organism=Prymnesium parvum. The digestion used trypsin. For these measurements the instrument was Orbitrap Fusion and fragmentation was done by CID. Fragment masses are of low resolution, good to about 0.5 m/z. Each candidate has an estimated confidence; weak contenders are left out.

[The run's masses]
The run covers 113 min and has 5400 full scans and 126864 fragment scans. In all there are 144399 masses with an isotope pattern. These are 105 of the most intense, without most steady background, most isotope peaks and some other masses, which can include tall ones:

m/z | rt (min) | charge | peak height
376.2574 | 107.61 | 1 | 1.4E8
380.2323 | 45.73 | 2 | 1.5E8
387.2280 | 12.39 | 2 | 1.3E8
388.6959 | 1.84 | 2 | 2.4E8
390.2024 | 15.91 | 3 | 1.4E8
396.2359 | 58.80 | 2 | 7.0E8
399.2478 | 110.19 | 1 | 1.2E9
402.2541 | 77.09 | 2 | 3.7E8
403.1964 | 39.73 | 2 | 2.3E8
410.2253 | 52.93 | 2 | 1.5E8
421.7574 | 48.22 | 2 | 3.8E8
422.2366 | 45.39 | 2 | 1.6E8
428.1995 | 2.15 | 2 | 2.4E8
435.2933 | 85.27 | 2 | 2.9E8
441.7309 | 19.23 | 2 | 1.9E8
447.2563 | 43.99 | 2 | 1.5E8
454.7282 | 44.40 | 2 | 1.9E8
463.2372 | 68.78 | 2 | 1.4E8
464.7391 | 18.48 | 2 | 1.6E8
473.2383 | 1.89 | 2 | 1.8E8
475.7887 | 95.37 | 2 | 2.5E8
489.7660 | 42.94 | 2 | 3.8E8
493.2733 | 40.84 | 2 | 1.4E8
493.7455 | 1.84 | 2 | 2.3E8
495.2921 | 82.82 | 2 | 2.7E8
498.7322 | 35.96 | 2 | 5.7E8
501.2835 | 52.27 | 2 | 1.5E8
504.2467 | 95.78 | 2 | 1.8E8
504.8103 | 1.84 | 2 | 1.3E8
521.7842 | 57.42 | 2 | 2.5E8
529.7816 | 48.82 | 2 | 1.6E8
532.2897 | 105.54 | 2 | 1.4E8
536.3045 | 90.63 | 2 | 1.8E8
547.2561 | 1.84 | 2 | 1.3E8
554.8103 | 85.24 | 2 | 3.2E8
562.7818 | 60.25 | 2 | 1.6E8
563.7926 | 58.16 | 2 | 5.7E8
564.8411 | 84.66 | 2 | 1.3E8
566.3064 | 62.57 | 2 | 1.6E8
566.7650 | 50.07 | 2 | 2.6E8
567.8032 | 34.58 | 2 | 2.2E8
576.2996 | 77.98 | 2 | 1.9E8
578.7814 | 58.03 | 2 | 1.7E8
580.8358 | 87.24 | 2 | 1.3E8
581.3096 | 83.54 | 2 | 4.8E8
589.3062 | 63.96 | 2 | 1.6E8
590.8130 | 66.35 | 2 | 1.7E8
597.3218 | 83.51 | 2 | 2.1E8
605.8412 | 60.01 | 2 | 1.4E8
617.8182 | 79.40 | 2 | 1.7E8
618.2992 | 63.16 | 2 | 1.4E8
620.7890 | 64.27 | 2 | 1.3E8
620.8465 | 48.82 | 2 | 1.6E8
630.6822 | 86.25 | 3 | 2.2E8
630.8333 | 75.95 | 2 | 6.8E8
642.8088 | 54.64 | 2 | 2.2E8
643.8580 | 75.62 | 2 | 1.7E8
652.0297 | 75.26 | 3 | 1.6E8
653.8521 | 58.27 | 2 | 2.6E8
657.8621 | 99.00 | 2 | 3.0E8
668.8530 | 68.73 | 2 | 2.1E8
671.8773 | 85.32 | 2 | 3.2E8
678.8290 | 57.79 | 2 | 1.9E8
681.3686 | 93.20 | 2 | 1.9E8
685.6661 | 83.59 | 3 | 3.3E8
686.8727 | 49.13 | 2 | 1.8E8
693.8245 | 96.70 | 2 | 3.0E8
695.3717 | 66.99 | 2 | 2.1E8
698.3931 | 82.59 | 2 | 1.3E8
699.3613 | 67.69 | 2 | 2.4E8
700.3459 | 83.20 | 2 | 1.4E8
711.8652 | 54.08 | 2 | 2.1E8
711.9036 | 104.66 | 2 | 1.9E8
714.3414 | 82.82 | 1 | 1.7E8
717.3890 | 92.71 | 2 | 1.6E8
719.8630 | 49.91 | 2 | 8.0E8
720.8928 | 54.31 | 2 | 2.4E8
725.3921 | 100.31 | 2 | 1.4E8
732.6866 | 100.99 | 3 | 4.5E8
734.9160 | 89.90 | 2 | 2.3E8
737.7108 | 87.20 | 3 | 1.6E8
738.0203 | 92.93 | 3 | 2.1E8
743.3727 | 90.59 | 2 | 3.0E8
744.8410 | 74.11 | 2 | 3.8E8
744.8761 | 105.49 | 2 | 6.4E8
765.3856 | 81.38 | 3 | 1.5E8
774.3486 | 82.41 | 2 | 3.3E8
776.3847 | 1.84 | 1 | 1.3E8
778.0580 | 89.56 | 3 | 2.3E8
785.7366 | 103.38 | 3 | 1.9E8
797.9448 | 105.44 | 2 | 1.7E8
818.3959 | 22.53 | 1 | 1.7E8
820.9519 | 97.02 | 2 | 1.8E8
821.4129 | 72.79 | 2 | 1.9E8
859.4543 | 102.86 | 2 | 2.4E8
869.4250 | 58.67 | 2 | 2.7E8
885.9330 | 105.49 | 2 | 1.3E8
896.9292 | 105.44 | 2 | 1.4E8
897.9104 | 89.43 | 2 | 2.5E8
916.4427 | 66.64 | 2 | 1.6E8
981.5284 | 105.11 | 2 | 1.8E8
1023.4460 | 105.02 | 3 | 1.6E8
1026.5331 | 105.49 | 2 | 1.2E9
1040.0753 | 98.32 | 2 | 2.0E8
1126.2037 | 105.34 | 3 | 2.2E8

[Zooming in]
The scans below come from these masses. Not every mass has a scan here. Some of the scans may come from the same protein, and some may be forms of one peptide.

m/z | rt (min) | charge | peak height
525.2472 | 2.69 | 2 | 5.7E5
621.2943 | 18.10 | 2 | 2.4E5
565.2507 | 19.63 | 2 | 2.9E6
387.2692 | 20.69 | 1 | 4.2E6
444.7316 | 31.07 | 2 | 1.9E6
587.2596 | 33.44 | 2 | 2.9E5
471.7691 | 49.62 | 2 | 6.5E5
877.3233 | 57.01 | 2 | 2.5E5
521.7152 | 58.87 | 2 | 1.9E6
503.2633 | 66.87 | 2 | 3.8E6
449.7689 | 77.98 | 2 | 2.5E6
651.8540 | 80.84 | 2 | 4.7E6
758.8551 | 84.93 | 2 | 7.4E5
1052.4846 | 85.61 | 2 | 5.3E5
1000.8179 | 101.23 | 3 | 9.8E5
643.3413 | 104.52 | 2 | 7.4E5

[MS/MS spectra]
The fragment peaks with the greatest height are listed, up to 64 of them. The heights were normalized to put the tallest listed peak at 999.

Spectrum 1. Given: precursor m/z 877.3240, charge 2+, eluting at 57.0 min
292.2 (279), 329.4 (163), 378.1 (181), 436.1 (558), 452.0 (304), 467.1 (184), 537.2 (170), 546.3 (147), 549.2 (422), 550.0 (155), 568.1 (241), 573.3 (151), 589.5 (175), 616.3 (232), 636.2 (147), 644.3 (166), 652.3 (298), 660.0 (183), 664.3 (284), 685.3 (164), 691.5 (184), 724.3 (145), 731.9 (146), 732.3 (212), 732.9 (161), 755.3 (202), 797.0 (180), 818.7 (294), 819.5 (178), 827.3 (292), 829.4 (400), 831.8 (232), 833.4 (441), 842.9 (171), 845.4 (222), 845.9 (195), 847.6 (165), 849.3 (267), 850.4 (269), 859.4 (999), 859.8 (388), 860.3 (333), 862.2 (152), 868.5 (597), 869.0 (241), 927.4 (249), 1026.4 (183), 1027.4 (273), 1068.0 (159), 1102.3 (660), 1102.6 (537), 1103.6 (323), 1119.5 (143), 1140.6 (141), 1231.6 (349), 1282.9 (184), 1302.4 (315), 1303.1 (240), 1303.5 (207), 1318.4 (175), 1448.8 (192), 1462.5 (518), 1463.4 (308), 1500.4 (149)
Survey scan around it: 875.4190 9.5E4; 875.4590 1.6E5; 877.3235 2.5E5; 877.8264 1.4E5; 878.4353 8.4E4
Annotation: 436.1 (y3 +C[Carbamidomethyl]EK) | 549.2 (y4 +L) | 664.3 (y5 +D) | 827.3 (y6 +Y) | 1102.3 (y8 +C[Carbamidomethyl]D) | 1231.6 (y9 +E) | 616.3 (y9^2+) | 1302.4 (y10 +A) | 1462.5 (y11 +C[Carbamidomethyl]) | 731.9 (y11^2+) | 292.2 (b2 +YQ) | 452.0 (b3 +C[Carbamidomethyl]) | 652.3 (b5 +AE) | 927.4 (b7 +C[Carbamidomethyl]D) | 1318.4 (b10 +YDL) | 868.5 (precursor-H2O^2+) | 550.0 (y4 13C) | 1463.4 (y11 13C)
Candidate peptides:
1) YQC[Carbamidomethyl]AEC[Carbamidomethyl]DYDLC[Carbamidomethyl]EK - 0.99

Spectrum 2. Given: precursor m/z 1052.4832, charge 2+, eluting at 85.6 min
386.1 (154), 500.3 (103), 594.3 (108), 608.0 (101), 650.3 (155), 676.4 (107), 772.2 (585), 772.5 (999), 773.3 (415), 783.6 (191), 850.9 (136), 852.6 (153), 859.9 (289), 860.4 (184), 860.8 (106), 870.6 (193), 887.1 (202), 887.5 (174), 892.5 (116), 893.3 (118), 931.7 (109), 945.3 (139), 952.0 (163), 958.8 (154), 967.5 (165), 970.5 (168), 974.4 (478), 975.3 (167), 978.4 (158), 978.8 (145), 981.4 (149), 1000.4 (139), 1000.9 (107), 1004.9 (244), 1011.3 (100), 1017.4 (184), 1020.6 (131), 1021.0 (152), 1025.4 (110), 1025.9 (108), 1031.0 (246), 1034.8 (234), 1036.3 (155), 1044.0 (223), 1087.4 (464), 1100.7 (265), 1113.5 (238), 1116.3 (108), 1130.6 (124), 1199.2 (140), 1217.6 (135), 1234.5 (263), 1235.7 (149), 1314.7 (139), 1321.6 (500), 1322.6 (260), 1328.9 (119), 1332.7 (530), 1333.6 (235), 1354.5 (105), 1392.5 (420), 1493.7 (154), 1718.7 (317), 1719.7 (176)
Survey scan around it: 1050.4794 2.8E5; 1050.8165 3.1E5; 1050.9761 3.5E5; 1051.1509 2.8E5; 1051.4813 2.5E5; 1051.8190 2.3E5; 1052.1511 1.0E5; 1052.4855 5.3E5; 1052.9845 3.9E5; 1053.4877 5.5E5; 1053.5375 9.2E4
Annotation: no ion series assigned
Candidate peptides: no confident match

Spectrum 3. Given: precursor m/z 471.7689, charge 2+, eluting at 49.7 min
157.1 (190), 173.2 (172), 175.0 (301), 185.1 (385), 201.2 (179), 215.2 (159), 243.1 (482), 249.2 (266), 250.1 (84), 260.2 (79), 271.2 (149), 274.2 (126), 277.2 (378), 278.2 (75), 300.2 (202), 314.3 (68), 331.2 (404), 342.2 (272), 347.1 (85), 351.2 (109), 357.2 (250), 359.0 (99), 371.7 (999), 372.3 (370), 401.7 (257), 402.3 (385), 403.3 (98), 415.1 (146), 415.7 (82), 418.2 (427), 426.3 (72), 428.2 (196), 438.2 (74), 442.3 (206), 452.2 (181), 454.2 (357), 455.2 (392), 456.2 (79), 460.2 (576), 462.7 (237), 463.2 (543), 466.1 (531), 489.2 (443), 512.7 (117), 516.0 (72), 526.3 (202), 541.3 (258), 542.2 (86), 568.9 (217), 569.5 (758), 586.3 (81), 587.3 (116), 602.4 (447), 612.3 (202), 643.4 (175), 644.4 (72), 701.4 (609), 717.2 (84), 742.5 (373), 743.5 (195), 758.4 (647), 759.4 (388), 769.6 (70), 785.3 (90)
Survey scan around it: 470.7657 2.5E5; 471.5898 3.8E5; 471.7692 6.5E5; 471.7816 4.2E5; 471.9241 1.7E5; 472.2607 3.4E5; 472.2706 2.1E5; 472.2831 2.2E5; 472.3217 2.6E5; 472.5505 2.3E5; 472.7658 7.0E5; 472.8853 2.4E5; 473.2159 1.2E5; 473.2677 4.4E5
Annotation: 175.0 (y1 +R) | 274.2 (y2 +V) | 331.2 (y3 +G) | 402.3 (y4 +A) | 586.3 (y6 +LA) | 643.4 (y7 +G) | 758.4 (y8 +D) | 185.1 (b2 +LA) | 300.2 (b3 +D) | 357.2 (b4 +G) | 541.3 (b6 +LA) | 612.3 (b7 +A) | 314.3 (y3-NH3) | 452.2 (b5-H2O) | 442.3 (a5) | 157.1 (a2 or y1-H2O) | 462.7 (precursor-H2O^2+) | 403.3 (y4 13C) | 542.2 (b6 13C) | 644.4 (y7 13C) | 759.4 (y8 13C)
Candidate peptides:
1) LADGLAAGVR - 0.99

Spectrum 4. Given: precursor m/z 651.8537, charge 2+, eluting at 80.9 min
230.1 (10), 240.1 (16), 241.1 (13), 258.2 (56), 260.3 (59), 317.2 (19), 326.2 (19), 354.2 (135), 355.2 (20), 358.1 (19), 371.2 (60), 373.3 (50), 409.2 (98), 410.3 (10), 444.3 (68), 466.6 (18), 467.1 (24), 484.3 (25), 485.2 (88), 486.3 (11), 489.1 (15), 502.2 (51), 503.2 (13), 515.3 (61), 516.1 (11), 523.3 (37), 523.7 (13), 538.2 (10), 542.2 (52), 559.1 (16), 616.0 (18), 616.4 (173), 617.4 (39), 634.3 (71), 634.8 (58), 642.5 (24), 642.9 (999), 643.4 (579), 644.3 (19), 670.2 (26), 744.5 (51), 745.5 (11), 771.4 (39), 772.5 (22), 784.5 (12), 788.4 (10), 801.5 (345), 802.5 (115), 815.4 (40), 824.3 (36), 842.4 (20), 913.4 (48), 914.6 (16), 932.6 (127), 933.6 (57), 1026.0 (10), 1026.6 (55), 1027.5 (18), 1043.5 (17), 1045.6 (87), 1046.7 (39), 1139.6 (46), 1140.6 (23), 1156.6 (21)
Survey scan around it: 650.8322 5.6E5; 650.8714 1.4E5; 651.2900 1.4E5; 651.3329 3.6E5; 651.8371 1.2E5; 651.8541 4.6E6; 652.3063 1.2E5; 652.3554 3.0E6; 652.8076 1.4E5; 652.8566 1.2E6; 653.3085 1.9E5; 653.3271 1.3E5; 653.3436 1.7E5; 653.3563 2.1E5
Annotation: 260.3 (y2 +LK) | 373.3 (y3 +L) | 444.3 (y4 +A) | 515.3 (y5 +A) | 616.4 (y6 +T) | 744.5 (y7 +Q) | 801.5 (y8 +G) | 932.6 (y9 +M) | 1045.6 (y10 +L) | 523.3 (y10^2+) | 258.2 (b2 +QE) | 371.2 (b3 +L) | 502.2 (b4 +M) | 788.4 (b7 +GQT) | 354.2 (b3-NH3) | 484.3 (b4-H2O) | 485.2 (b4-NH3) | 542.2 (b5-NH3) | 670.2 (b6-NH3) | 771.4 (b7-NH3) | 842.4 (b8-NH3) | 913.4 (b9-NH3) | 1026.6 (b10-NH3) | 1139.6 (b11-NH3) | 642.9 (precursor-H2O^2+) | 486.3 (b4-NH3 13C) | 503.2 (b4 13C) | 617.4 (y6 13C) | 745.5 (y7 13C) | 772.5 (b7-NH3 13C) | 802.5 (y8 13C) | 933.6 (y9 13C) | 1046.7 (y10 13C) | 1140.6 (b11-NH3 13C)
Candidate peptides:
1) QELMGQTAALLK - 0.99

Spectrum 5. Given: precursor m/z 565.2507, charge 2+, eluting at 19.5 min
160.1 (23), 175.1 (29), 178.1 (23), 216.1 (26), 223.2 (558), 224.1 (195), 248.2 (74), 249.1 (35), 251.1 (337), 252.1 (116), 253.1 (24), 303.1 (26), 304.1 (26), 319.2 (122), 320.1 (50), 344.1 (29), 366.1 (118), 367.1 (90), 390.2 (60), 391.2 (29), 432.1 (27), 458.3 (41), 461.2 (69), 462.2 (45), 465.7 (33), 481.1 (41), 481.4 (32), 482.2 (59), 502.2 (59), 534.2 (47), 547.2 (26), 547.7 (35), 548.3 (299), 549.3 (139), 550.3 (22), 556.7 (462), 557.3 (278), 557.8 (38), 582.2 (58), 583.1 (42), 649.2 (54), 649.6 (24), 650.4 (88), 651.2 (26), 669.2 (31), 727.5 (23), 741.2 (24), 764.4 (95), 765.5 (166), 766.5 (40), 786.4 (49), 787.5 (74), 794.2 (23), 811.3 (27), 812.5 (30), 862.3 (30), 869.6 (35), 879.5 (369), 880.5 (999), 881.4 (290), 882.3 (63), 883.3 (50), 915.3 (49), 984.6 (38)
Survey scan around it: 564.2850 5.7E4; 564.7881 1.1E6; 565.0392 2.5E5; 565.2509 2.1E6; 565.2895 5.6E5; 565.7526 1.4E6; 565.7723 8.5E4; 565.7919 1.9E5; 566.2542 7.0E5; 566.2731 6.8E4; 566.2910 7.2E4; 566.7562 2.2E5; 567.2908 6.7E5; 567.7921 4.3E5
Annotation: 248.2 (y2 +TK) | 319.2 (y3 +A) | 390.2 (y4 +A) | 461.2 (y5 +A) | 548.3 (y6 +S) | 764.4 (y8 +DT) | 879.5 (y9 +D) | 251.1 (b2 +SY) | 366.1 (b3 +D) | 582.2 (b5 +DT) | 669.2 (b6 +S) | 811.3 (b8 +AA) | 862.3 (y9-NH3) | 223.2 (a2) | 556.7 (precursor-H2O^2+) | 549.3 (y6 13C)
Candidate peptides:
1) SYDDTSAAATK - 0.99

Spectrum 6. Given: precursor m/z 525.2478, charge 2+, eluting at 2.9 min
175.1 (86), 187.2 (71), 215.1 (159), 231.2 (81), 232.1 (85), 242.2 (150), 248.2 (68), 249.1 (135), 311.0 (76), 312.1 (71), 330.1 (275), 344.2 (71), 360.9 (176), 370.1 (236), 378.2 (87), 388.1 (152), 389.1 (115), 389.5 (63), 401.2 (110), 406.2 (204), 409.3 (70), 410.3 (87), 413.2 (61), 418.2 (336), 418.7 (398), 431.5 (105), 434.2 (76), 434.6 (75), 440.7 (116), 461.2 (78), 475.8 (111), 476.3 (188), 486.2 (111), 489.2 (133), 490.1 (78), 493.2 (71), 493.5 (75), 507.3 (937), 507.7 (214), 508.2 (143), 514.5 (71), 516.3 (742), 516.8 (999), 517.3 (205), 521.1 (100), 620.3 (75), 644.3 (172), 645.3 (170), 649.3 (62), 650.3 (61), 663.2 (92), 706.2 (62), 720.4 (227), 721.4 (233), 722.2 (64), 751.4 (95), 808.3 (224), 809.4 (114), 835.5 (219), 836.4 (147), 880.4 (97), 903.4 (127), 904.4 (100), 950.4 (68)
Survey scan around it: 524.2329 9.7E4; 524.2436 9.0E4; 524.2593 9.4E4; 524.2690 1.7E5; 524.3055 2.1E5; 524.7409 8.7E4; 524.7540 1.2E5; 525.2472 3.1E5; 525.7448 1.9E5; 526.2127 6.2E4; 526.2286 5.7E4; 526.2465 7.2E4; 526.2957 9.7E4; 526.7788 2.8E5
Annotation: 406.2 (y3 +QMK) | 649.3 (y5 +KD) | 720.4 (y6 +A) | 360.9 (y6^2+) | 835.5 (y7 +D) | 418.2 (y7^2+) | 950.4 (y8 +D) | 475.8 (y8^2+) | 215.1 (b2 +VD) | 330.1 (b3 +D) | 401.2 (b4 +A) | 644.3 (b6 +KD) | 903.4 (b8 +QM) | 388.1 (y3-H2O) | 409.3 (y7-H2O^2+) | 187.2 (a2) | 516.3 (precursor-H2O^2+) | 836.4 (y7 13C)
Candidate peptides:
1) VDDAKDQMK - 0.99

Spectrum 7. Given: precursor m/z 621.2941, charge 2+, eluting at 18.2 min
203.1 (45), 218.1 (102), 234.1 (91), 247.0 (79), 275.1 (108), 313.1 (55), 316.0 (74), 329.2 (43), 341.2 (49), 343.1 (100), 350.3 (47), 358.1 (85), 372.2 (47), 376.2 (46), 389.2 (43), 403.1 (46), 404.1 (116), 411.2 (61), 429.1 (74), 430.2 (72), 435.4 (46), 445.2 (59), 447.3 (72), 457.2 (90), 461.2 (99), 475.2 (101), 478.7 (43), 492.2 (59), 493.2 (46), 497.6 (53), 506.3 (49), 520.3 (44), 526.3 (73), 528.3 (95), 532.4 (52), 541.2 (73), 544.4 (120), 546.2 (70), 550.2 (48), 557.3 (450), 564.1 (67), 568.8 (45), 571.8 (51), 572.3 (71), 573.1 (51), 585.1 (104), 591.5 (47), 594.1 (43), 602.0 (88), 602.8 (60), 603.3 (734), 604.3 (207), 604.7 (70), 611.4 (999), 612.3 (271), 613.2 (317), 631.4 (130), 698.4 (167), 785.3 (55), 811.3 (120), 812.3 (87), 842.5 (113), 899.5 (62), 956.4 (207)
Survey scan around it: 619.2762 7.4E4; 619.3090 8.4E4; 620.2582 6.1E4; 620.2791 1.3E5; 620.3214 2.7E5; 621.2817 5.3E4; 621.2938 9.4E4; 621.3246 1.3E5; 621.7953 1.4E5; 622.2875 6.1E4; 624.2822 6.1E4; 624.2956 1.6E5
Annotation: 611.4 (y5) | 698.4 (y6 +S) | 842.5 (y8 +GS) | 899.5 (y9 +G) | 956.4 (y10 +G) | 528.3 (y11^2+ +V) | 343.1 (b4) | 457.2 (b6 +GG) | 544.4 (b7 +S) | 631.4 (b8 +S) | 526.3 (b7-H2O) | 372.2 (a5) | 603.3 (a8)
Candidate peptides:
1) DAVGGGSSPPNQR - 0.99

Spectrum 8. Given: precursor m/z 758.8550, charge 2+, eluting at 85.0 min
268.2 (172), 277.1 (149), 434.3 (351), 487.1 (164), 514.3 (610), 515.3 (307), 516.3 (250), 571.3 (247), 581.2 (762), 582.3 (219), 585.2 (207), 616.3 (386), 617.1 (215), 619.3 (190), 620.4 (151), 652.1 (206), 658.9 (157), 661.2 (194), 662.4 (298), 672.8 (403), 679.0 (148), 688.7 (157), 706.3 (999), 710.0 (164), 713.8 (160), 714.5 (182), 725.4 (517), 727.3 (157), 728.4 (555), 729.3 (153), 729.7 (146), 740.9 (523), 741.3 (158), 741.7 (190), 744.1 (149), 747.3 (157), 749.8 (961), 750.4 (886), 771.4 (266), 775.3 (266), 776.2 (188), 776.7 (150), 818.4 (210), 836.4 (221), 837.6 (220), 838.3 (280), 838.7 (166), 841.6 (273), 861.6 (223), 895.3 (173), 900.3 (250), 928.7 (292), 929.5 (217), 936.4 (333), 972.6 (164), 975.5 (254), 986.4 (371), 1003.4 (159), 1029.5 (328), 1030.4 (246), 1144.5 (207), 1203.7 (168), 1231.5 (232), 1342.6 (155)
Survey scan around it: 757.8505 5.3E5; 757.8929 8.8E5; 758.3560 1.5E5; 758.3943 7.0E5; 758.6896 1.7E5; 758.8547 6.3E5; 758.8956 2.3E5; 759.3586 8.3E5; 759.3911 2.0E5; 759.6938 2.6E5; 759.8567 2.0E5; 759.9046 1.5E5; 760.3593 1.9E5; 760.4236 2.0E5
Annotation: 434.3 (y3 +C[Carbamidomethyl]VR) | 581.2 (y4 +F) | 728.4 (y5 +M[Oxidation]) | 841.6 (y6 +L) | 928.7 (y7 +S) | 1029.5 (y8 +T) | 1144.5 (y9 +D) | 1231.5 (y10 +S) | 616.3 (y10^2+) | 672.8 (y11^2+ +L) | 936.4 (b9) | 1342.6 (b12 +FC[Carbamidomethyl]V) | 268.2 (b3-H2O) | 571.3 (b6-H2O) | 771.4 (b8-H2O) | 749.8 (precursor-H2O^2+) | 582.3 (y4 13C) | 729.3 (y5 13C) | 929.5 (y7 13C) | 1030.4 (y8 13C)
Candidate peptides:
1) ATLSDTSLM[Oxidation]FC[Carbamidomethyl]VR - 0.99

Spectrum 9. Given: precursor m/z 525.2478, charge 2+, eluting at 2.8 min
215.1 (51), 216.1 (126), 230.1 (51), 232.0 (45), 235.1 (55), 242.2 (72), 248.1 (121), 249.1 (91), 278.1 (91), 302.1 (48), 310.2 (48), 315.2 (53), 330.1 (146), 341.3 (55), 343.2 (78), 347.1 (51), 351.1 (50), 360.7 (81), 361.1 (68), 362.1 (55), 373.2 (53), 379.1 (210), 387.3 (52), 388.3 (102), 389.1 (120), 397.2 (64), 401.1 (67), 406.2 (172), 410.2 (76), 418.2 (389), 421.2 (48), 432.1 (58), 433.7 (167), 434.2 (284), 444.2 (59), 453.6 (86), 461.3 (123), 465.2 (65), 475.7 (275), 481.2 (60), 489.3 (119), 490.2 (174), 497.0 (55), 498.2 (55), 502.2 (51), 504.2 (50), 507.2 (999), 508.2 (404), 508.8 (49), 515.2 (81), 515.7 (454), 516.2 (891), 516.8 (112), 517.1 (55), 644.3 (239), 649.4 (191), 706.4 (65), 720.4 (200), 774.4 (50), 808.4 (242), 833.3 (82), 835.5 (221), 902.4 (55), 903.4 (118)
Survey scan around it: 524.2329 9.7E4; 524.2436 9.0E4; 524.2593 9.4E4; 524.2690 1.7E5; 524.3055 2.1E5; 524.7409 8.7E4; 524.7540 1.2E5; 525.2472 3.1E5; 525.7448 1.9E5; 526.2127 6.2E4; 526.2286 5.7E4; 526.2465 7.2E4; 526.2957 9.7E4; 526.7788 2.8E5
The same precursor as scan 6 and at about the same time. Recurring here: that scan's b8, y3, y5, y6, y6^2+, y7, y7^2+ and y8^2+.
Annotation: 278.1 (y2 +MK) | 406.2 (y3 +Q) | 649.4 (y5 +KD) | 720.4 (y6 +A) | 360.7 (y6^2+) | 835.5 (y7 +D) | 418.2 (y7^2+) | 475.7 (y8^2+ +D) | 215.1 (b2 +VD) | 330.1 (b3 +D) | 401.1 (b4 +A) | 644.3 (b6 +KD) | 903.4 (b8 +QM) | 388.3 (y3-H2O) | 504.2 (y4-NH3) | 302.1 (a3) | 373.2 (a4) | 516.2 (precursor-H2O^2+)
Candidate peptides:
1) VDDAKDQMK - 0.99

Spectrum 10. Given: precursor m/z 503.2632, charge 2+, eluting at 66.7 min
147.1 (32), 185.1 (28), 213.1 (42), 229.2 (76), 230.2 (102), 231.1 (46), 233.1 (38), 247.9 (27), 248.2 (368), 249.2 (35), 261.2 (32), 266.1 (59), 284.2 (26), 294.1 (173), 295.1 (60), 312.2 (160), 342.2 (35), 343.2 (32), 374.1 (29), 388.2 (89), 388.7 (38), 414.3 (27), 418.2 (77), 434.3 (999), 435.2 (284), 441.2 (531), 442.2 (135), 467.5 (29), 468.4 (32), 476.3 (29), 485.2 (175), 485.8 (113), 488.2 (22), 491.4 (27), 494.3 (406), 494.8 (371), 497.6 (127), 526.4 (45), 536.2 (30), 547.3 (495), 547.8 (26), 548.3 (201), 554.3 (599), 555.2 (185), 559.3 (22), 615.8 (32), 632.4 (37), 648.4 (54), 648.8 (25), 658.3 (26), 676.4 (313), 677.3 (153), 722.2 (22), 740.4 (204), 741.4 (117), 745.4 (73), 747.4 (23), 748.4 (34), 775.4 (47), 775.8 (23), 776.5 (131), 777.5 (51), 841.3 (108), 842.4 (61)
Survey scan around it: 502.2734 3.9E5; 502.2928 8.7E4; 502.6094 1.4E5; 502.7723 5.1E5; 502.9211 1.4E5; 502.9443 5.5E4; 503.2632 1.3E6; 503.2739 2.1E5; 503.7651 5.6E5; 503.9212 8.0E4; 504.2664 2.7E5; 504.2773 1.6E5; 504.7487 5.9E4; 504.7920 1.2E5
Annotation: 147.1 (y1 +K) | 248.2 (y2 +T) | 434.3 (y3 +W) | 547.3 (y4 +L) | 676.4 (y5 +E) | 775.4 (y6 +V) | 388.2 (y6^2+) | 230.2 (y2-H2O) | 658.3 (y5-H2O) | 213.1 (b2-H2O) | 312.2 (b3-H2O) | 441.2 (b4-H2O) | 554.3 (b5-H2O) | 740.4 (b6-H2O) | 841.3 (b7-H2O) | 494.3 (precursor-H2O^2+) | 435.2 (y3 13C) | 442.2 (b4-H2O 13C) | 555.2 (b5-H2O 13C) | 677.3 (y5 13C) | 741.4 (b6-H2O 13C) | 842.4 (b7-H2O 13C)
Candidate peptides:
1) ETVELWTK - 0.99

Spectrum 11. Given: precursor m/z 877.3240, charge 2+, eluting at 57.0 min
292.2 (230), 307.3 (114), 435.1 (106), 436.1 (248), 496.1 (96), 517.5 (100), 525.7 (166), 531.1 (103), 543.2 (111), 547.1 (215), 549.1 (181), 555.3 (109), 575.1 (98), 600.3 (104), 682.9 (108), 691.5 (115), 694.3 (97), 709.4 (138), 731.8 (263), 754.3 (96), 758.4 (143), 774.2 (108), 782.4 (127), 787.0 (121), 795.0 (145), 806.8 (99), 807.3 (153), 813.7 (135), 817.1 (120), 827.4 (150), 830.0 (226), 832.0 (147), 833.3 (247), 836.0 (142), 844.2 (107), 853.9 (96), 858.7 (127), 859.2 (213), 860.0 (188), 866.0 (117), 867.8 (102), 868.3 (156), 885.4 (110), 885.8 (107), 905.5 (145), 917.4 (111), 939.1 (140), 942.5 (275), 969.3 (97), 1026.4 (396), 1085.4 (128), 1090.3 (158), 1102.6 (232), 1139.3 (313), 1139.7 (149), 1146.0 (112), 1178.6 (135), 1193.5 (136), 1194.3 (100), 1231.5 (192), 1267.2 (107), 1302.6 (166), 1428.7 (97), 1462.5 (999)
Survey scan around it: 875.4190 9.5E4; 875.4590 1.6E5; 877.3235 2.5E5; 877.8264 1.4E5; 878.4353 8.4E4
The same precursor as scan 1 and at about the same time. Recurring here: that scan's y3, y4, y6, y8, y9, y10, y11 and y11^2+.
Annotation: 436.1 (y3 +C[Carbamidomethyl]EK) | 549.1 (y4 +L) | 827.4 (y6 +YD) | 942.5 (y7 +D) | 1102.6 (y8 +C[Carbamidomethyl]) | 1231.5 (y9 +E) | 1302.6 (y10 +A) | 1462.5 (y11 +C[Carbamidomethyl]) | 731.8 (y11^2+) | 292.2 (b2 +YQ) | 1090.3 (b8) | 1085.4 (y8-NH3) | 435.1 (b3-NH3) | 868.3 (precursor-H2O^2+)
Candidate peptides:
1) YQC[Carbamidomethyl]AEC[Carbamidomethyl]DYDLC[Carbamidomethyl]EK - 0.99

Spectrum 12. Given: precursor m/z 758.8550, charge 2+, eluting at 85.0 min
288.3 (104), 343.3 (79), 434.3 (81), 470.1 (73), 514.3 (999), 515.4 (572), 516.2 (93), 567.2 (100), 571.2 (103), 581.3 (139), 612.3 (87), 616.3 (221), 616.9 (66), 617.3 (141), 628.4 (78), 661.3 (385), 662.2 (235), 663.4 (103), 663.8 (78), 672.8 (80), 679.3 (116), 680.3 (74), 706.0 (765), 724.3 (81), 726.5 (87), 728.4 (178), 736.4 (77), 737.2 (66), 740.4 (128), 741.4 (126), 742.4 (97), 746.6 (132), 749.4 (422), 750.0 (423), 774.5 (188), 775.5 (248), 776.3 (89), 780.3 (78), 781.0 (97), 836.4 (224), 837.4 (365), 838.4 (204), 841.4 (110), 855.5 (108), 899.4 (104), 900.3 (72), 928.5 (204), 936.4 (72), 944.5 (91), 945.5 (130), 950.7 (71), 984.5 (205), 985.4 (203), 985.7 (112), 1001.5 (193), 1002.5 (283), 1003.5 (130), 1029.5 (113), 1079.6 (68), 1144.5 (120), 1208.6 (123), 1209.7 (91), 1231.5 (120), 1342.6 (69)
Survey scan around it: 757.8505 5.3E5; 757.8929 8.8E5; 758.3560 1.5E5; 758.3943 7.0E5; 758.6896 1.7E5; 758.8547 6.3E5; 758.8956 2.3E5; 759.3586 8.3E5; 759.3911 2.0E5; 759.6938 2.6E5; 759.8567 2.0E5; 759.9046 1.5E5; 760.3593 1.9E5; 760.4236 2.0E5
Same precursor as scan 8 and at about the same time. The peaks in common include scan 8's y5, y6, y7, y8, y9, y10, y10^2+ and y11^2+.
Annotation: 434.3 (y3 +C[Carbamidomethyl]VR) | 581.3 (y4 +F) | 728.4 (y5 +M[Oxidation]) | 841.4 (y6 +L) | 928.5 (y7 +S) | 1029.5 (y8 +T) | 1144.5 (y9 +D) | 1231.5 (y10 +S) | 616.3 (y10^2+) | 672.8 (y11^2+ +L) | 936.4 (b9) | 1342.6 (b12 +FC[Carbamidomethyl]V) | 663.8 (y11-H2O^2+) | 470.1 (b5-H2O) | 571.2 (b6-H2O) | 750.0 (precursor-H2O^2+)
Candidate peptides:
1) ATLSDTSLM[Oxidation]FC[Carbamidomethyl]VR - 0.99

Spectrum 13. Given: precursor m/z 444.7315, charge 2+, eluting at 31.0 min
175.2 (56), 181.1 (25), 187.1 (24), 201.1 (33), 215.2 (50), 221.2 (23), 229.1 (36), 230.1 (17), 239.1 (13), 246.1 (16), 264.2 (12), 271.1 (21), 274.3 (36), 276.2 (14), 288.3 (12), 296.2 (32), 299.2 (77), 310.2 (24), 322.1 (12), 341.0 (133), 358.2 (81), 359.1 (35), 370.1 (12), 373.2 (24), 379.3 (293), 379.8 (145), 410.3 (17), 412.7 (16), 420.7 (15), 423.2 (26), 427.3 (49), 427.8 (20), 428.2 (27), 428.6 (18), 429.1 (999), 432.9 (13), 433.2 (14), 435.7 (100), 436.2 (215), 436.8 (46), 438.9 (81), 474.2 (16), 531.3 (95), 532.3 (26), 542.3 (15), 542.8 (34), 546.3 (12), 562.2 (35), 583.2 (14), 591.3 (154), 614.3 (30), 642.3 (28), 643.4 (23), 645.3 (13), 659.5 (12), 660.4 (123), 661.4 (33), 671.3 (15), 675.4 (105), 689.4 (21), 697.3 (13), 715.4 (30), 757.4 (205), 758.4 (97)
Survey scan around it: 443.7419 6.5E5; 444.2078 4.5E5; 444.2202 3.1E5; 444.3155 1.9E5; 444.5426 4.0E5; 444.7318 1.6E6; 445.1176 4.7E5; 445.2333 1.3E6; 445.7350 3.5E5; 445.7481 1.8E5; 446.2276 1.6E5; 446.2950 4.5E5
Annotation: 175.2 (y1 +R) | 274.3 (y2 +V) | 373.2 (y3 +V) | 531.3 (y5 +GT) | 660.4 (y6 +E) | 757.4 (y7 +P) | 379.3 (y7^2+) | 229.1 (b2 +MP) | 358.2 (b3 +E) | 642.3 (y6-H2O) | 201.1 (a2) | 435.7 (precursor-H2O^2+) | 532.3 (y5 13C) | 661.4 (y6 13C) | 758.4 (y7 13C)
Candidate peptides:
1) MPEGTVVR - 0.99

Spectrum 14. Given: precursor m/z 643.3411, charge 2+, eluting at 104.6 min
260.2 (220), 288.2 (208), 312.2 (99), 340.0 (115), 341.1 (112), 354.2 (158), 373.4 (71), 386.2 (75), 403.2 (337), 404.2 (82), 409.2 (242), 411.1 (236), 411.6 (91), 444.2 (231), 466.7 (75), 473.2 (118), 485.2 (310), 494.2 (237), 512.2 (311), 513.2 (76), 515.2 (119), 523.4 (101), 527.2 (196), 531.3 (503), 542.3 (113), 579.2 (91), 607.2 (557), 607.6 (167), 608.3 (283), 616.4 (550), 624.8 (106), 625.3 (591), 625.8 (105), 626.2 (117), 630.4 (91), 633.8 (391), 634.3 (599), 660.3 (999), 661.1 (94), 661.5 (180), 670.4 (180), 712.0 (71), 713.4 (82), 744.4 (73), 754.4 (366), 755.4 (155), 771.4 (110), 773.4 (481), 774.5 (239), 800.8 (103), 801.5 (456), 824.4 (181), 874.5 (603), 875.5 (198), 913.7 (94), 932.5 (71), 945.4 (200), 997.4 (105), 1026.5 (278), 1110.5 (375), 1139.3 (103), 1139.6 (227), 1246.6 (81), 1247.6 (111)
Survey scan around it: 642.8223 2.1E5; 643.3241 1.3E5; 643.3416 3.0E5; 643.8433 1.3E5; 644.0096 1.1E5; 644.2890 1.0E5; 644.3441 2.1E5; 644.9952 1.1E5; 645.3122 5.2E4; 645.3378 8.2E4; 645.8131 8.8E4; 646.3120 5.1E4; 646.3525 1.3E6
Against scan 4, this peptide measures about 17.03 Da lighter. Shared peaks include that scan's y2, y3, y6, y7, y8, y9 and y10^2+. Moved by the same mass: that scan's b3 to 354.2, b4 to 485.2, b7 to 771.4.
Annotation: 260.2 (y2 +LK) | 373.4 (y3 +L) | 616.4 (y6 +TAA) | 744.4 (y7 +Q) | 801.5 (y8 +G) | 932.5 (y9 +M) | 466.7 (y9^2+) | 523.4 (y10^2+ +L) | 354.2 (b3 +[Gln->pyro-Glu]-QEL) | 485.2 (b4 +M) | 542.3 (b5 +G) | 670.4 (b6 +Q) | 771.4 (b7 +T) | 1026.5 (b10 +AAL) | 1139.6 (b11 +L) | 754.4 (b7-NH3) | 824.4 (b8-H2O) | 634.3 (precursor-H2O^2+) | 755.4 (b7-NH3 13C)
Candidate peptides:
1) [Gln->pyro-Glu]-QELMGQTAALLK - 0.99

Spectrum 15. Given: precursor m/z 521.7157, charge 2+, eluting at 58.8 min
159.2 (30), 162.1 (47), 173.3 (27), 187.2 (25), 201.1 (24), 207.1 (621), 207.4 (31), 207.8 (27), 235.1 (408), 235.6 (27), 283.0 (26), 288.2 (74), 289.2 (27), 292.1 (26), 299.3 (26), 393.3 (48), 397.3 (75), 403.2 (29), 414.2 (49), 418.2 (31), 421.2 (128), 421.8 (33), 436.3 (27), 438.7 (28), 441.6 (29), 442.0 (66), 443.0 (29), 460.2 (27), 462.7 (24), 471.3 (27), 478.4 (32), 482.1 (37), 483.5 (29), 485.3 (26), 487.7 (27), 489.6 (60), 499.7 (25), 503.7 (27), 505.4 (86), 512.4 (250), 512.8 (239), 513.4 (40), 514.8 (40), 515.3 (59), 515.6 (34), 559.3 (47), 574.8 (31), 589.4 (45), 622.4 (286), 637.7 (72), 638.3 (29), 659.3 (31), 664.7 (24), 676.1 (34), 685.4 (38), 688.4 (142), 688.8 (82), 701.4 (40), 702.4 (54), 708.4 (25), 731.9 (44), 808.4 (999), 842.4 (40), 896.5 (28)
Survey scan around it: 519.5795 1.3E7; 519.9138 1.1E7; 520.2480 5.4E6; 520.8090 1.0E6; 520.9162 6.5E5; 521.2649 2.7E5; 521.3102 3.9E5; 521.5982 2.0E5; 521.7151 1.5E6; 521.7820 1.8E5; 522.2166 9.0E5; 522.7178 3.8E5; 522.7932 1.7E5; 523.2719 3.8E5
Annotation: 436.3 (y3 +C[Carbamidomethyl]EK) | 622.4 (y4 +W) | 808.4 (y6 +GE) | 235.1 (b2 +SF) | 292.1 (b3 +G) | 421.2 (b4 +E) | 418.2 (y3-H2O) | 403.2 (b4-H2O) | 589.4 (b5-H2O) | 207.1 (a2) | 512.4 (precursor-H2O^2+) | 159.2 (W immonium)
Candidate peptides:
1) SFGEWC[Carbamidomethyl]EK - 0.99

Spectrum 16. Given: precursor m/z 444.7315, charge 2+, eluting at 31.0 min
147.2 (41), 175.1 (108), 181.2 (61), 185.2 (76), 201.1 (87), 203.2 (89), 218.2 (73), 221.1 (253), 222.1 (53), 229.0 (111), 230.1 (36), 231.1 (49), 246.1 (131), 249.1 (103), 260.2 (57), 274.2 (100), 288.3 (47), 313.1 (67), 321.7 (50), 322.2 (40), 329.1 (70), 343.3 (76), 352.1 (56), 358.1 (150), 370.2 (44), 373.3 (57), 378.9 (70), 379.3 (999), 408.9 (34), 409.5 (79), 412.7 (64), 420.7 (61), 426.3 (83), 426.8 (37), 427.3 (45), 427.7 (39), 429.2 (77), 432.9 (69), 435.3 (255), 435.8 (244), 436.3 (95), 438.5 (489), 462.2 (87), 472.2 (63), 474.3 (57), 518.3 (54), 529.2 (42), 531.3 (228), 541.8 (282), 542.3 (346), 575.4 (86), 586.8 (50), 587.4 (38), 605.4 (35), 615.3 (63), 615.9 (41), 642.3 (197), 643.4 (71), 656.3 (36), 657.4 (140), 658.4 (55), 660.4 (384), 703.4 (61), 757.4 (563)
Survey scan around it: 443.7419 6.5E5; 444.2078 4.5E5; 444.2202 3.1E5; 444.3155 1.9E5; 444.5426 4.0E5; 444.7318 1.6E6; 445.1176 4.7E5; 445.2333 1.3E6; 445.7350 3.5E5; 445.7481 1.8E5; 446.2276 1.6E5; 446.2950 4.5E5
Same precursor as scan 13 and at about the same time. Shared peaks include scan 13's b3, y1, y2, y3, y5, y6, y7 and y7^2+.
Annotation: 175.1 (y1 +R) | 274.2 (y2 +V) | 373.3 (y3 +V) | 474.3 (y4 +T) | 531.3 (y5 +G) | 660.4 (y6 +E) | 757.4 (y7 +P) | 379.3 (y7^2+) | 229.0 (b2 +MP) | 358.1 (b3 +E) | 615.3 (b6 +GTV) | 642.3 (y6-H2O) | 201.1 (a2) | 435.8 (precursor-H2O^2+)
Candidate peptides:
1) MPEGTVVR - 0.99

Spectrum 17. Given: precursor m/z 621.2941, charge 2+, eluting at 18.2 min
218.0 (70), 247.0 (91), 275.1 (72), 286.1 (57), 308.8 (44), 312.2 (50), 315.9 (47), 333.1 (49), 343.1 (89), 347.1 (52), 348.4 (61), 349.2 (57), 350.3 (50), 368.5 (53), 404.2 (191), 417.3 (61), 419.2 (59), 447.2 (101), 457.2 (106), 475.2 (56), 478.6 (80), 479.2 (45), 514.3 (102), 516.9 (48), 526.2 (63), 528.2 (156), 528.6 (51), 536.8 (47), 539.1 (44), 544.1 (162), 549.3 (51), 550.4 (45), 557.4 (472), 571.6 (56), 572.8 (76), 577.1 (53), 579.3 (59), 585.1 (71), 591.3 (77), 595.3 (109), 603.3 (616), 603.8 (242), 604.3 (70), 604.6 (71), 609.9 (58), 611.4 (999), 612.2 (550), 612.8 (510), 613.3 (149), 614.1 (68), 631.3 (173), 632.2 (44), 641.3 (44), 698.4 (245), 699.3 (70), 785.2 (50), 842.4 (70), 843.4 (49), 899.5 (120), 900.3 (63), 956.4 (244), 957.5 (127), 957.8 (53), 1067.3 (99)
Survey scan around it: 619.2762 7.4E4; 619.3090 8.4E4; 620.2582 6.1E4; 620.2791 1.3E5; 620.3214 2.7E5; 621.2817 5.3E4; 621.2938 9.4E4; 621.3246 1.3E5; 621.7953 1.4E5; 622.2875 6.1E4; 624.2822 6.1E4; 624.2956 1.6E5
Same precursor as scan 7 and at about the same time. The peaks in common include scan 7's b7, b8, y5, y6, y8, y9, y10 and y11^2+.
Annotation: 417.3 (y3 +NQR) | 514.3 (y4 +P) | 611.4 (y5 +P) | 698.4 (y6 +S) | 842.4 (y8 +GS) | 899.5 (y9 +G) | 956.4 (y10 +G) | 478.6 (y10^2+) | 528.2 (y11^2+ +V) | 343.1 (b4) | 457.2 (b6 +GG) | 544.1 (b7 +S) | 631.3 (b8 +S) | 526.2 (b7-H2O) | 603.3 (a8) | 632.2 (b8 13C) | 699.3 (y6 13C) | 957.5 (y10 13C)
Candidate peptides:
1) DAVGGGSSPPNQR - 0.99

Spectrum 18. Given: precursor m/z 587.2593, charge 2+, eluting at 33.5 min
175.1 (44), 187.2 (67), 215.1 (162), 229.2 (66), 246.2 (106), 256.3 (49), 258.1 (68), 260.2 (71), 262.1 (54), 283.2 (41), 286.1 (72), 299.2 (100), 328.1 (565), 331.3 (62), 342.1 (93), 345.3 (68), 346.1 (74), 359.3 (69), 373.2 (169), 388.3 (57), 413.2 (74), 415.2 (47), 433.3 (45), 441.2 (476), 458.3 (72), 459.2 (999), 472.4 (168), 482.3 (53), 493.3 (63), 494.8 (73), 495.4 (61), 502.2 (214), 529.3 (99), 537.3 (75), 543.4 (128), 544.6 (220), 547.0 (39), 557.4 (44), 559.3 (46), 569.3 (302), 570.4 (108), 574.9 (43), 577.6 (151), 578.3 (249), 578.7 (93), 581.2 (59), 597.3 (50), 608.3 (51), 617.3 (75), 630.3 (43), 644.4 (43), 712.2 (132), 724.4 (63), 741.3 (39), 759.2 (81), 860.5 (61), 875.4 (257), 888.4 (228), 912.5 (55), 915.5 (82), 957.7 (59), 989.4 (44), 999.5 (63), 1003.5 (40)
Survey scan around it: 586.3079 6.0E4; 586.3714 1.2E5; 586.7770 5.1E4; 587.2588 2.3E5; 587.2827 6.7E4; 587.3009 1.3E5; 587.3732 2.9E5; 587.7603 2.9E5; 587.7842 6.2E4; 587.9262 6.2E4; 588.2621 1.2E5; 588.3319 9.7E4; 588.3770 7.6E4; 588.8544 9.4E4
Annotation: 175.1 (y1 +R) | 262.1 (y2 +S) | 482.3 (y4 +GY) | 597.3 (y5 +D) | 712.2 (y6 +D) | 875.4 (y7 +Y) | 1003.5 (y8 +Q) | 502.2 (y8^2+) | 299.2 (b3 +VAQ) | 912.5 (b8) | 999.5 (b9 +S) | 559.3 (b5-H2O) | 578.3 (precursor-H2O^2+)
Candidate peptides:
1) VAQYDDGYSR - 0.99

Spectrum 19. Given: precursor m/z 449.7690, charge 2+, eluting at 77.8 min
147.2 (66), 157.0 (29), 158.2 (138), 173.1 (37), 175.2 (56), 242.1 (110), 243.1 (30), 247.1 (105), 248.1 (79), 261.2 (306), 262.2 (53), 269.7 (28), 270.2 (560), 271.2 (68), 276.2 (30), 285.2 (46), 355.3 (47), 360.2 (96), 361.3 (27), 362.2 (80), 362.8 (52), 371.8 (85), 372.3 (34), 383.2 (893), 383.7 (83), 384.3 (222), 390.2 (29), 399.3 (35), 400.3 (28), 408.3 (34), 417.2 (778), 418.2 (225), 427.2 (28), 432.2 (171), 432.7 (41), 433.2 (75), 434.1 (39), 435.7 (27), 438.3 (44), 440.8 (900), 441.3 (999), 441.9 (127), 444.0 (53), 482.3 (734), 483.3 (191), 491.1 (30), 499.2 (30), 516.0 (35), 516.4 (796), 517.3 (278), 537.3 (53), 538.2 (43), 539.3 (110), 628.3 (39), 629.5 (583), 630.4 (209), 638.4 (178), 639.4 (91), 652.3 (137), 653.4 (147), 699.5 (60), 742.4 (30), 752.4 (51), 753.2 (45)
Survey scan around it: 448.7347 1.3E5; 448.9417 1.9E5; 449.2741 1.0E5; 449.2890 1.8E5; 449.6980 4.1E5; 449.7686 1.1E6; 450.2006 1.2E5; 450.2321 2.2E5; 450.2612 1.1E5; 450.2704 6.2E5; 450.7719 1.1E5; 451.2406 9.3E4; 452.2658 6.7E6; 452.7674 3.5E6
Annotation: no ion series assigned
Candidate peptides: unknown

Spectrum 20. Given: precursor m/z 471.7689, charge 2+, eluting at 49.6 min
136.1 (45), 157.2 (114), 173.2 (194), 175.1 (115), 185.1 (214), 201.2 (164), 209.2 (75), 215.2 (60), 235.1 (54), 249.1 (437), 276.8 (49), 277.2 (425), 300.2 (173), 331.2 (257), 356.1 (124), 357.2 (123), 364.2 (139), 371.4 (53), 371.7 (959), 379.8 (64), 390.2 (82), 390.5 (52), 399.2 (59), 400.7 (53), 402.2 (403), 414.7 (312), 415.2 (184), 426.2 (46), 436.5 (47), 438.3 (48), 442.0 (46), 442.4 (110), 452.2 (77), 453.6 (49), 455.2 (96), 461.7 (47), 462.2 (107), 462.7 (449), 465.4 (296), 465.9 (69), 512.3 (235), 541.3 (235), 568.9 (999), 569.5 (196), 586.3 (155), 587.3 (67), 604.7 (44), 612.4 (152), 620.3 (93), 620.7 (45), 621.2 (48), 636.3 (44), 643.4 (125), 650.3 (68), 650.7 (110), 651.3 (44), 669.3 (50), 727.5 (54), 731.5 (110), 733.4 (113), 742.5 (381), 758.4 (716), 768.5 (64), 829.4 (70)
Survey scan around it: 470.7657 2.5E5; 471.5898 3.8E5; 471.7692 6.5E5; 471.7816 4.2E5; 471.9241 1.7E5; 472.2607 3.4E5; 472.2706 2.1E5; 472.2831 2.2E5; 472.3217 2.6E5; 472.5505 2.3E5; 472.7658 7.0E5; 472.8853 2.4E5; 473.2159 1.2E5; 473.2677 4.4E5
Same precursor as scan 3 and at about the same time. Recurring here: that scan's b6, b7, y1, y3, y4, y6, y7 and y8.
Annotation: 175.1 (y1 +R) | 331.2 (y3 +GV) | 402.2 (y4 +A) | 586.3 (y6 +LA) | 643.4 (y7 +G) | 758.4 (y8 +D) | 379.8 (y8^2+) | 829.4 (y9 +A) | 415.2 (y9^2+) | 185.1 (b2 +LA) | 300.2 (b3 +D) | 357.2 (b4 +G) | 541.3 (b6 +LA) | 612.4 (b7 +A) | 669.3 (b8 +G) | 768.5 (b9 +V) | 455.2 (y5-H2O) | 452.2 (b5-H2O) | 462.7 (precursor-H2O^2+) | 587.3 (y6 13C)
Candidate peptides:
1) LADGLAAGVR - 0.99

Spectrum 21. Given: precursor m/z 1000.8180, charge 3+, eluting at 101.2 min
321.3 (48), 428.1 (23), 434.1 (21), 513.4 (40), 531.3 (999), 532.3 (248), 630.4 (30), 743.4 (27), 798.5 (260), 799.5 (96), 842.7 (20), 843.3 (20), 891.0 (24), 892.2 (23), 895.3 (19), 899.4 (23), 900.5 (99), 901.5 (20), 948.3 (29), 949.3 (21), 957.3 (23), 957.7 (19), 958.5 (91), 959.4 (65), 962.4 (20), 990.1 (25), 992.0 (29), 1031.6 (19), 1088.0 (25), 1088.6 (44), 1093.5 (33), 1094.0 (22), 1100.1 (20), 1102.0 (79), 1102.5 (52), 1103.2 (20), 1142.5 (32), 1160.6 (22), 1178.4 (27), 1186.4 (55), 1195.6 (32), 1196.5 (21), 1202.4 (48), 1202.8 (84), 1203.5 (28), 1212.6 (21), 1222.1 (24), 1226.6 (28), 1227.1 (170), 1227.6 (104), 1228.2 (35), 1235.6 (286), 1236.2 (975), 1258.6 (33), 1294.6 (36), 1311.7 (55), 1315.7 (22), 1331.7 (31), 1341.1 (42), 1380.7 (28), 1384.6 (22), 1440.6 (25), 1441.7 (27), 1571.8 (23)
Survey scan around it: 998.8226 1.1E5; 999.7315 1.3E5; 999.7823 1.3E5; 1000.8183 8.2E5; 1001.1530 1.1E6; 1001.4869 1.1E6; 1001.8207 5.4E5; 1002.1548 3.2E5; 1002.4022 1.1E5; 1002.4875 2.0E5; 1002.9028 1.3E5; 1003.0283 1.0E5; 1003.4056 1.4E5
Annotation: 321.3 (y3 +SSK) | 531.3 (y5 +PL) | 630.4 (y6 +V) | 798.5 (y8 +PA) | 958.5 (y9 +C[Carbamidomethyl]) | 1202.8 (y11 +DE) | 1315.7 (y12 +L) | 899.4 (b8) | 1212.6 (b11 +VDV) | 1311.7 (b12 +V) | 1440.6 (b13 +E) | 1571.8 (b14 +M) | 843.3 (b15^2+ +N) | 1102.0 (b19^2+) | 1235.6 (b22^2+ +PAV) | 513.4 (y5-H2O) | 1195.6 (b11-NH3) | 891.0 (b16-H2O^2+) | 1226.6 (b22-H2O^2+) | 1331.7 (b24-H2O^2+) | 532.3 (y5 13C) | 799.5 (y8 13C) | 959.4 (y9 13C) | 1196.5 (b11-NH3 13C) | 1441.7 (b13 13C)
Candidate peptides:
1) QIDIDEGKVDVVEMNLDEC[Carbamidomethyl]PAVPLSSK - 0.99

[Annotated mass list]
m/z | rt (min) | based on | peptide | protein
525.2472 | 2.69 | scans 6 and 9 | VDDAKDQMK | TIR domain-containing protein (A0AB34IFY8)
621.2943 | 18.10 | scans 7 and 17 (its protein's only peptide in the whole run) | DAVGGGSSPPNQR | Plastid lipid-associated protein/fibrillin conserved domain-containing protein (A0AB34JGU3) (rests on one peptide)
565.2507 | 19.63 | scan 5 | SYDDTSAAATK | Aminoacyl-tRNA hydrolase (A0AB34IF14)
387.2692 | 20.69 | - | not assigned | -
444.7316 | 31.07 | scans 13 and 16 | MPEGTVVR | 50S ribosomal protein L10 (A0AB34IFW6)
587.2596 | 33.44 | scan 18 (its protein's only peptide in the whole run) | VAQYDDGYSR | HECT-type E3 ubiquitin transferase (A0AB34JUW3) (rests on one peptide)
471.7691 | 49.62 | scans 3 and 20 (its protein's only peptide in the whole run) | LADGLAAGVR | ATP-dependent RNA helicase (A0AB34IRK3) (rests on one peptide)
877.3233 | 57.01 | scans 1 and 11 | YQC[Carbamidomethyl]AEC[Carbamidomethyl]DYDLC[Carbamidomethyl]EK | TIR domain-containing protein (A0AB34IFY8)
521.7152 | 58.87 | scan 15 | SFGEWC[Carbamidomethyl]EK | Aminoacyl-tRNA hydrolase (A0AB34IF14)
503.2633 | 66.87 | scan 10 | ETVELWTK | 50S ribosomal protein L10 (A0AB34IFW6)
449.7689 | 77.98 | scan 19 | not assigned | -
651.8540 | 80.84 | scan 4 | QELMGQTAALLK | 50S ribosomal protein L10 (A0AB34IFW6)
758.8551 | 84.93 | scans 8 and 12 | ATLSDTSLM[Oxidation]FC[Carbamidomethyl]VR | 50S ribosomal protein L10 (A0AB34IFW6)
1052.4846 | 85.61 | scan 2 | not assigned | -
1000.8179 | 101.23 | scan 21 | QIDIDEGKVDVVEMNLDEC[Carbamidomethyl]PAVPLSSK | Aminoacyl-tRNA hydrolase (A0AB34IF14)
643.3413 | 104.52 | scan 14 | [Gln->pyro-Glu]-QELMGQTAALLK | 50S ribosomal protein L10 (A0AB34IFW6)

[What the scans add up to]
- Scans 1, 6, 9 and 11: 2 peptides of TIR domain-containing protein (AB1Y20_013574, A0AB34IFY8). These scans cover residues 209-217 and 228-240 of its 249 residues.
- Scans 4, 8, 10, 12, 13, 14 and 16: 4 peptides of 50S ribosomal protein L10 (AB1Y20_014309, A0AB34IFW6). These scans cover residues 50-62, 78-85, 125-132 and 169-180 of its 221 residues.
- Scans 5, 15 and 21: 3 peptides of Aminoacyl-tRNA hydrolase (AB1Y20_014193, A0AB34IF14). These scans cover residues 118-152 and 174-184 of its 193 residues.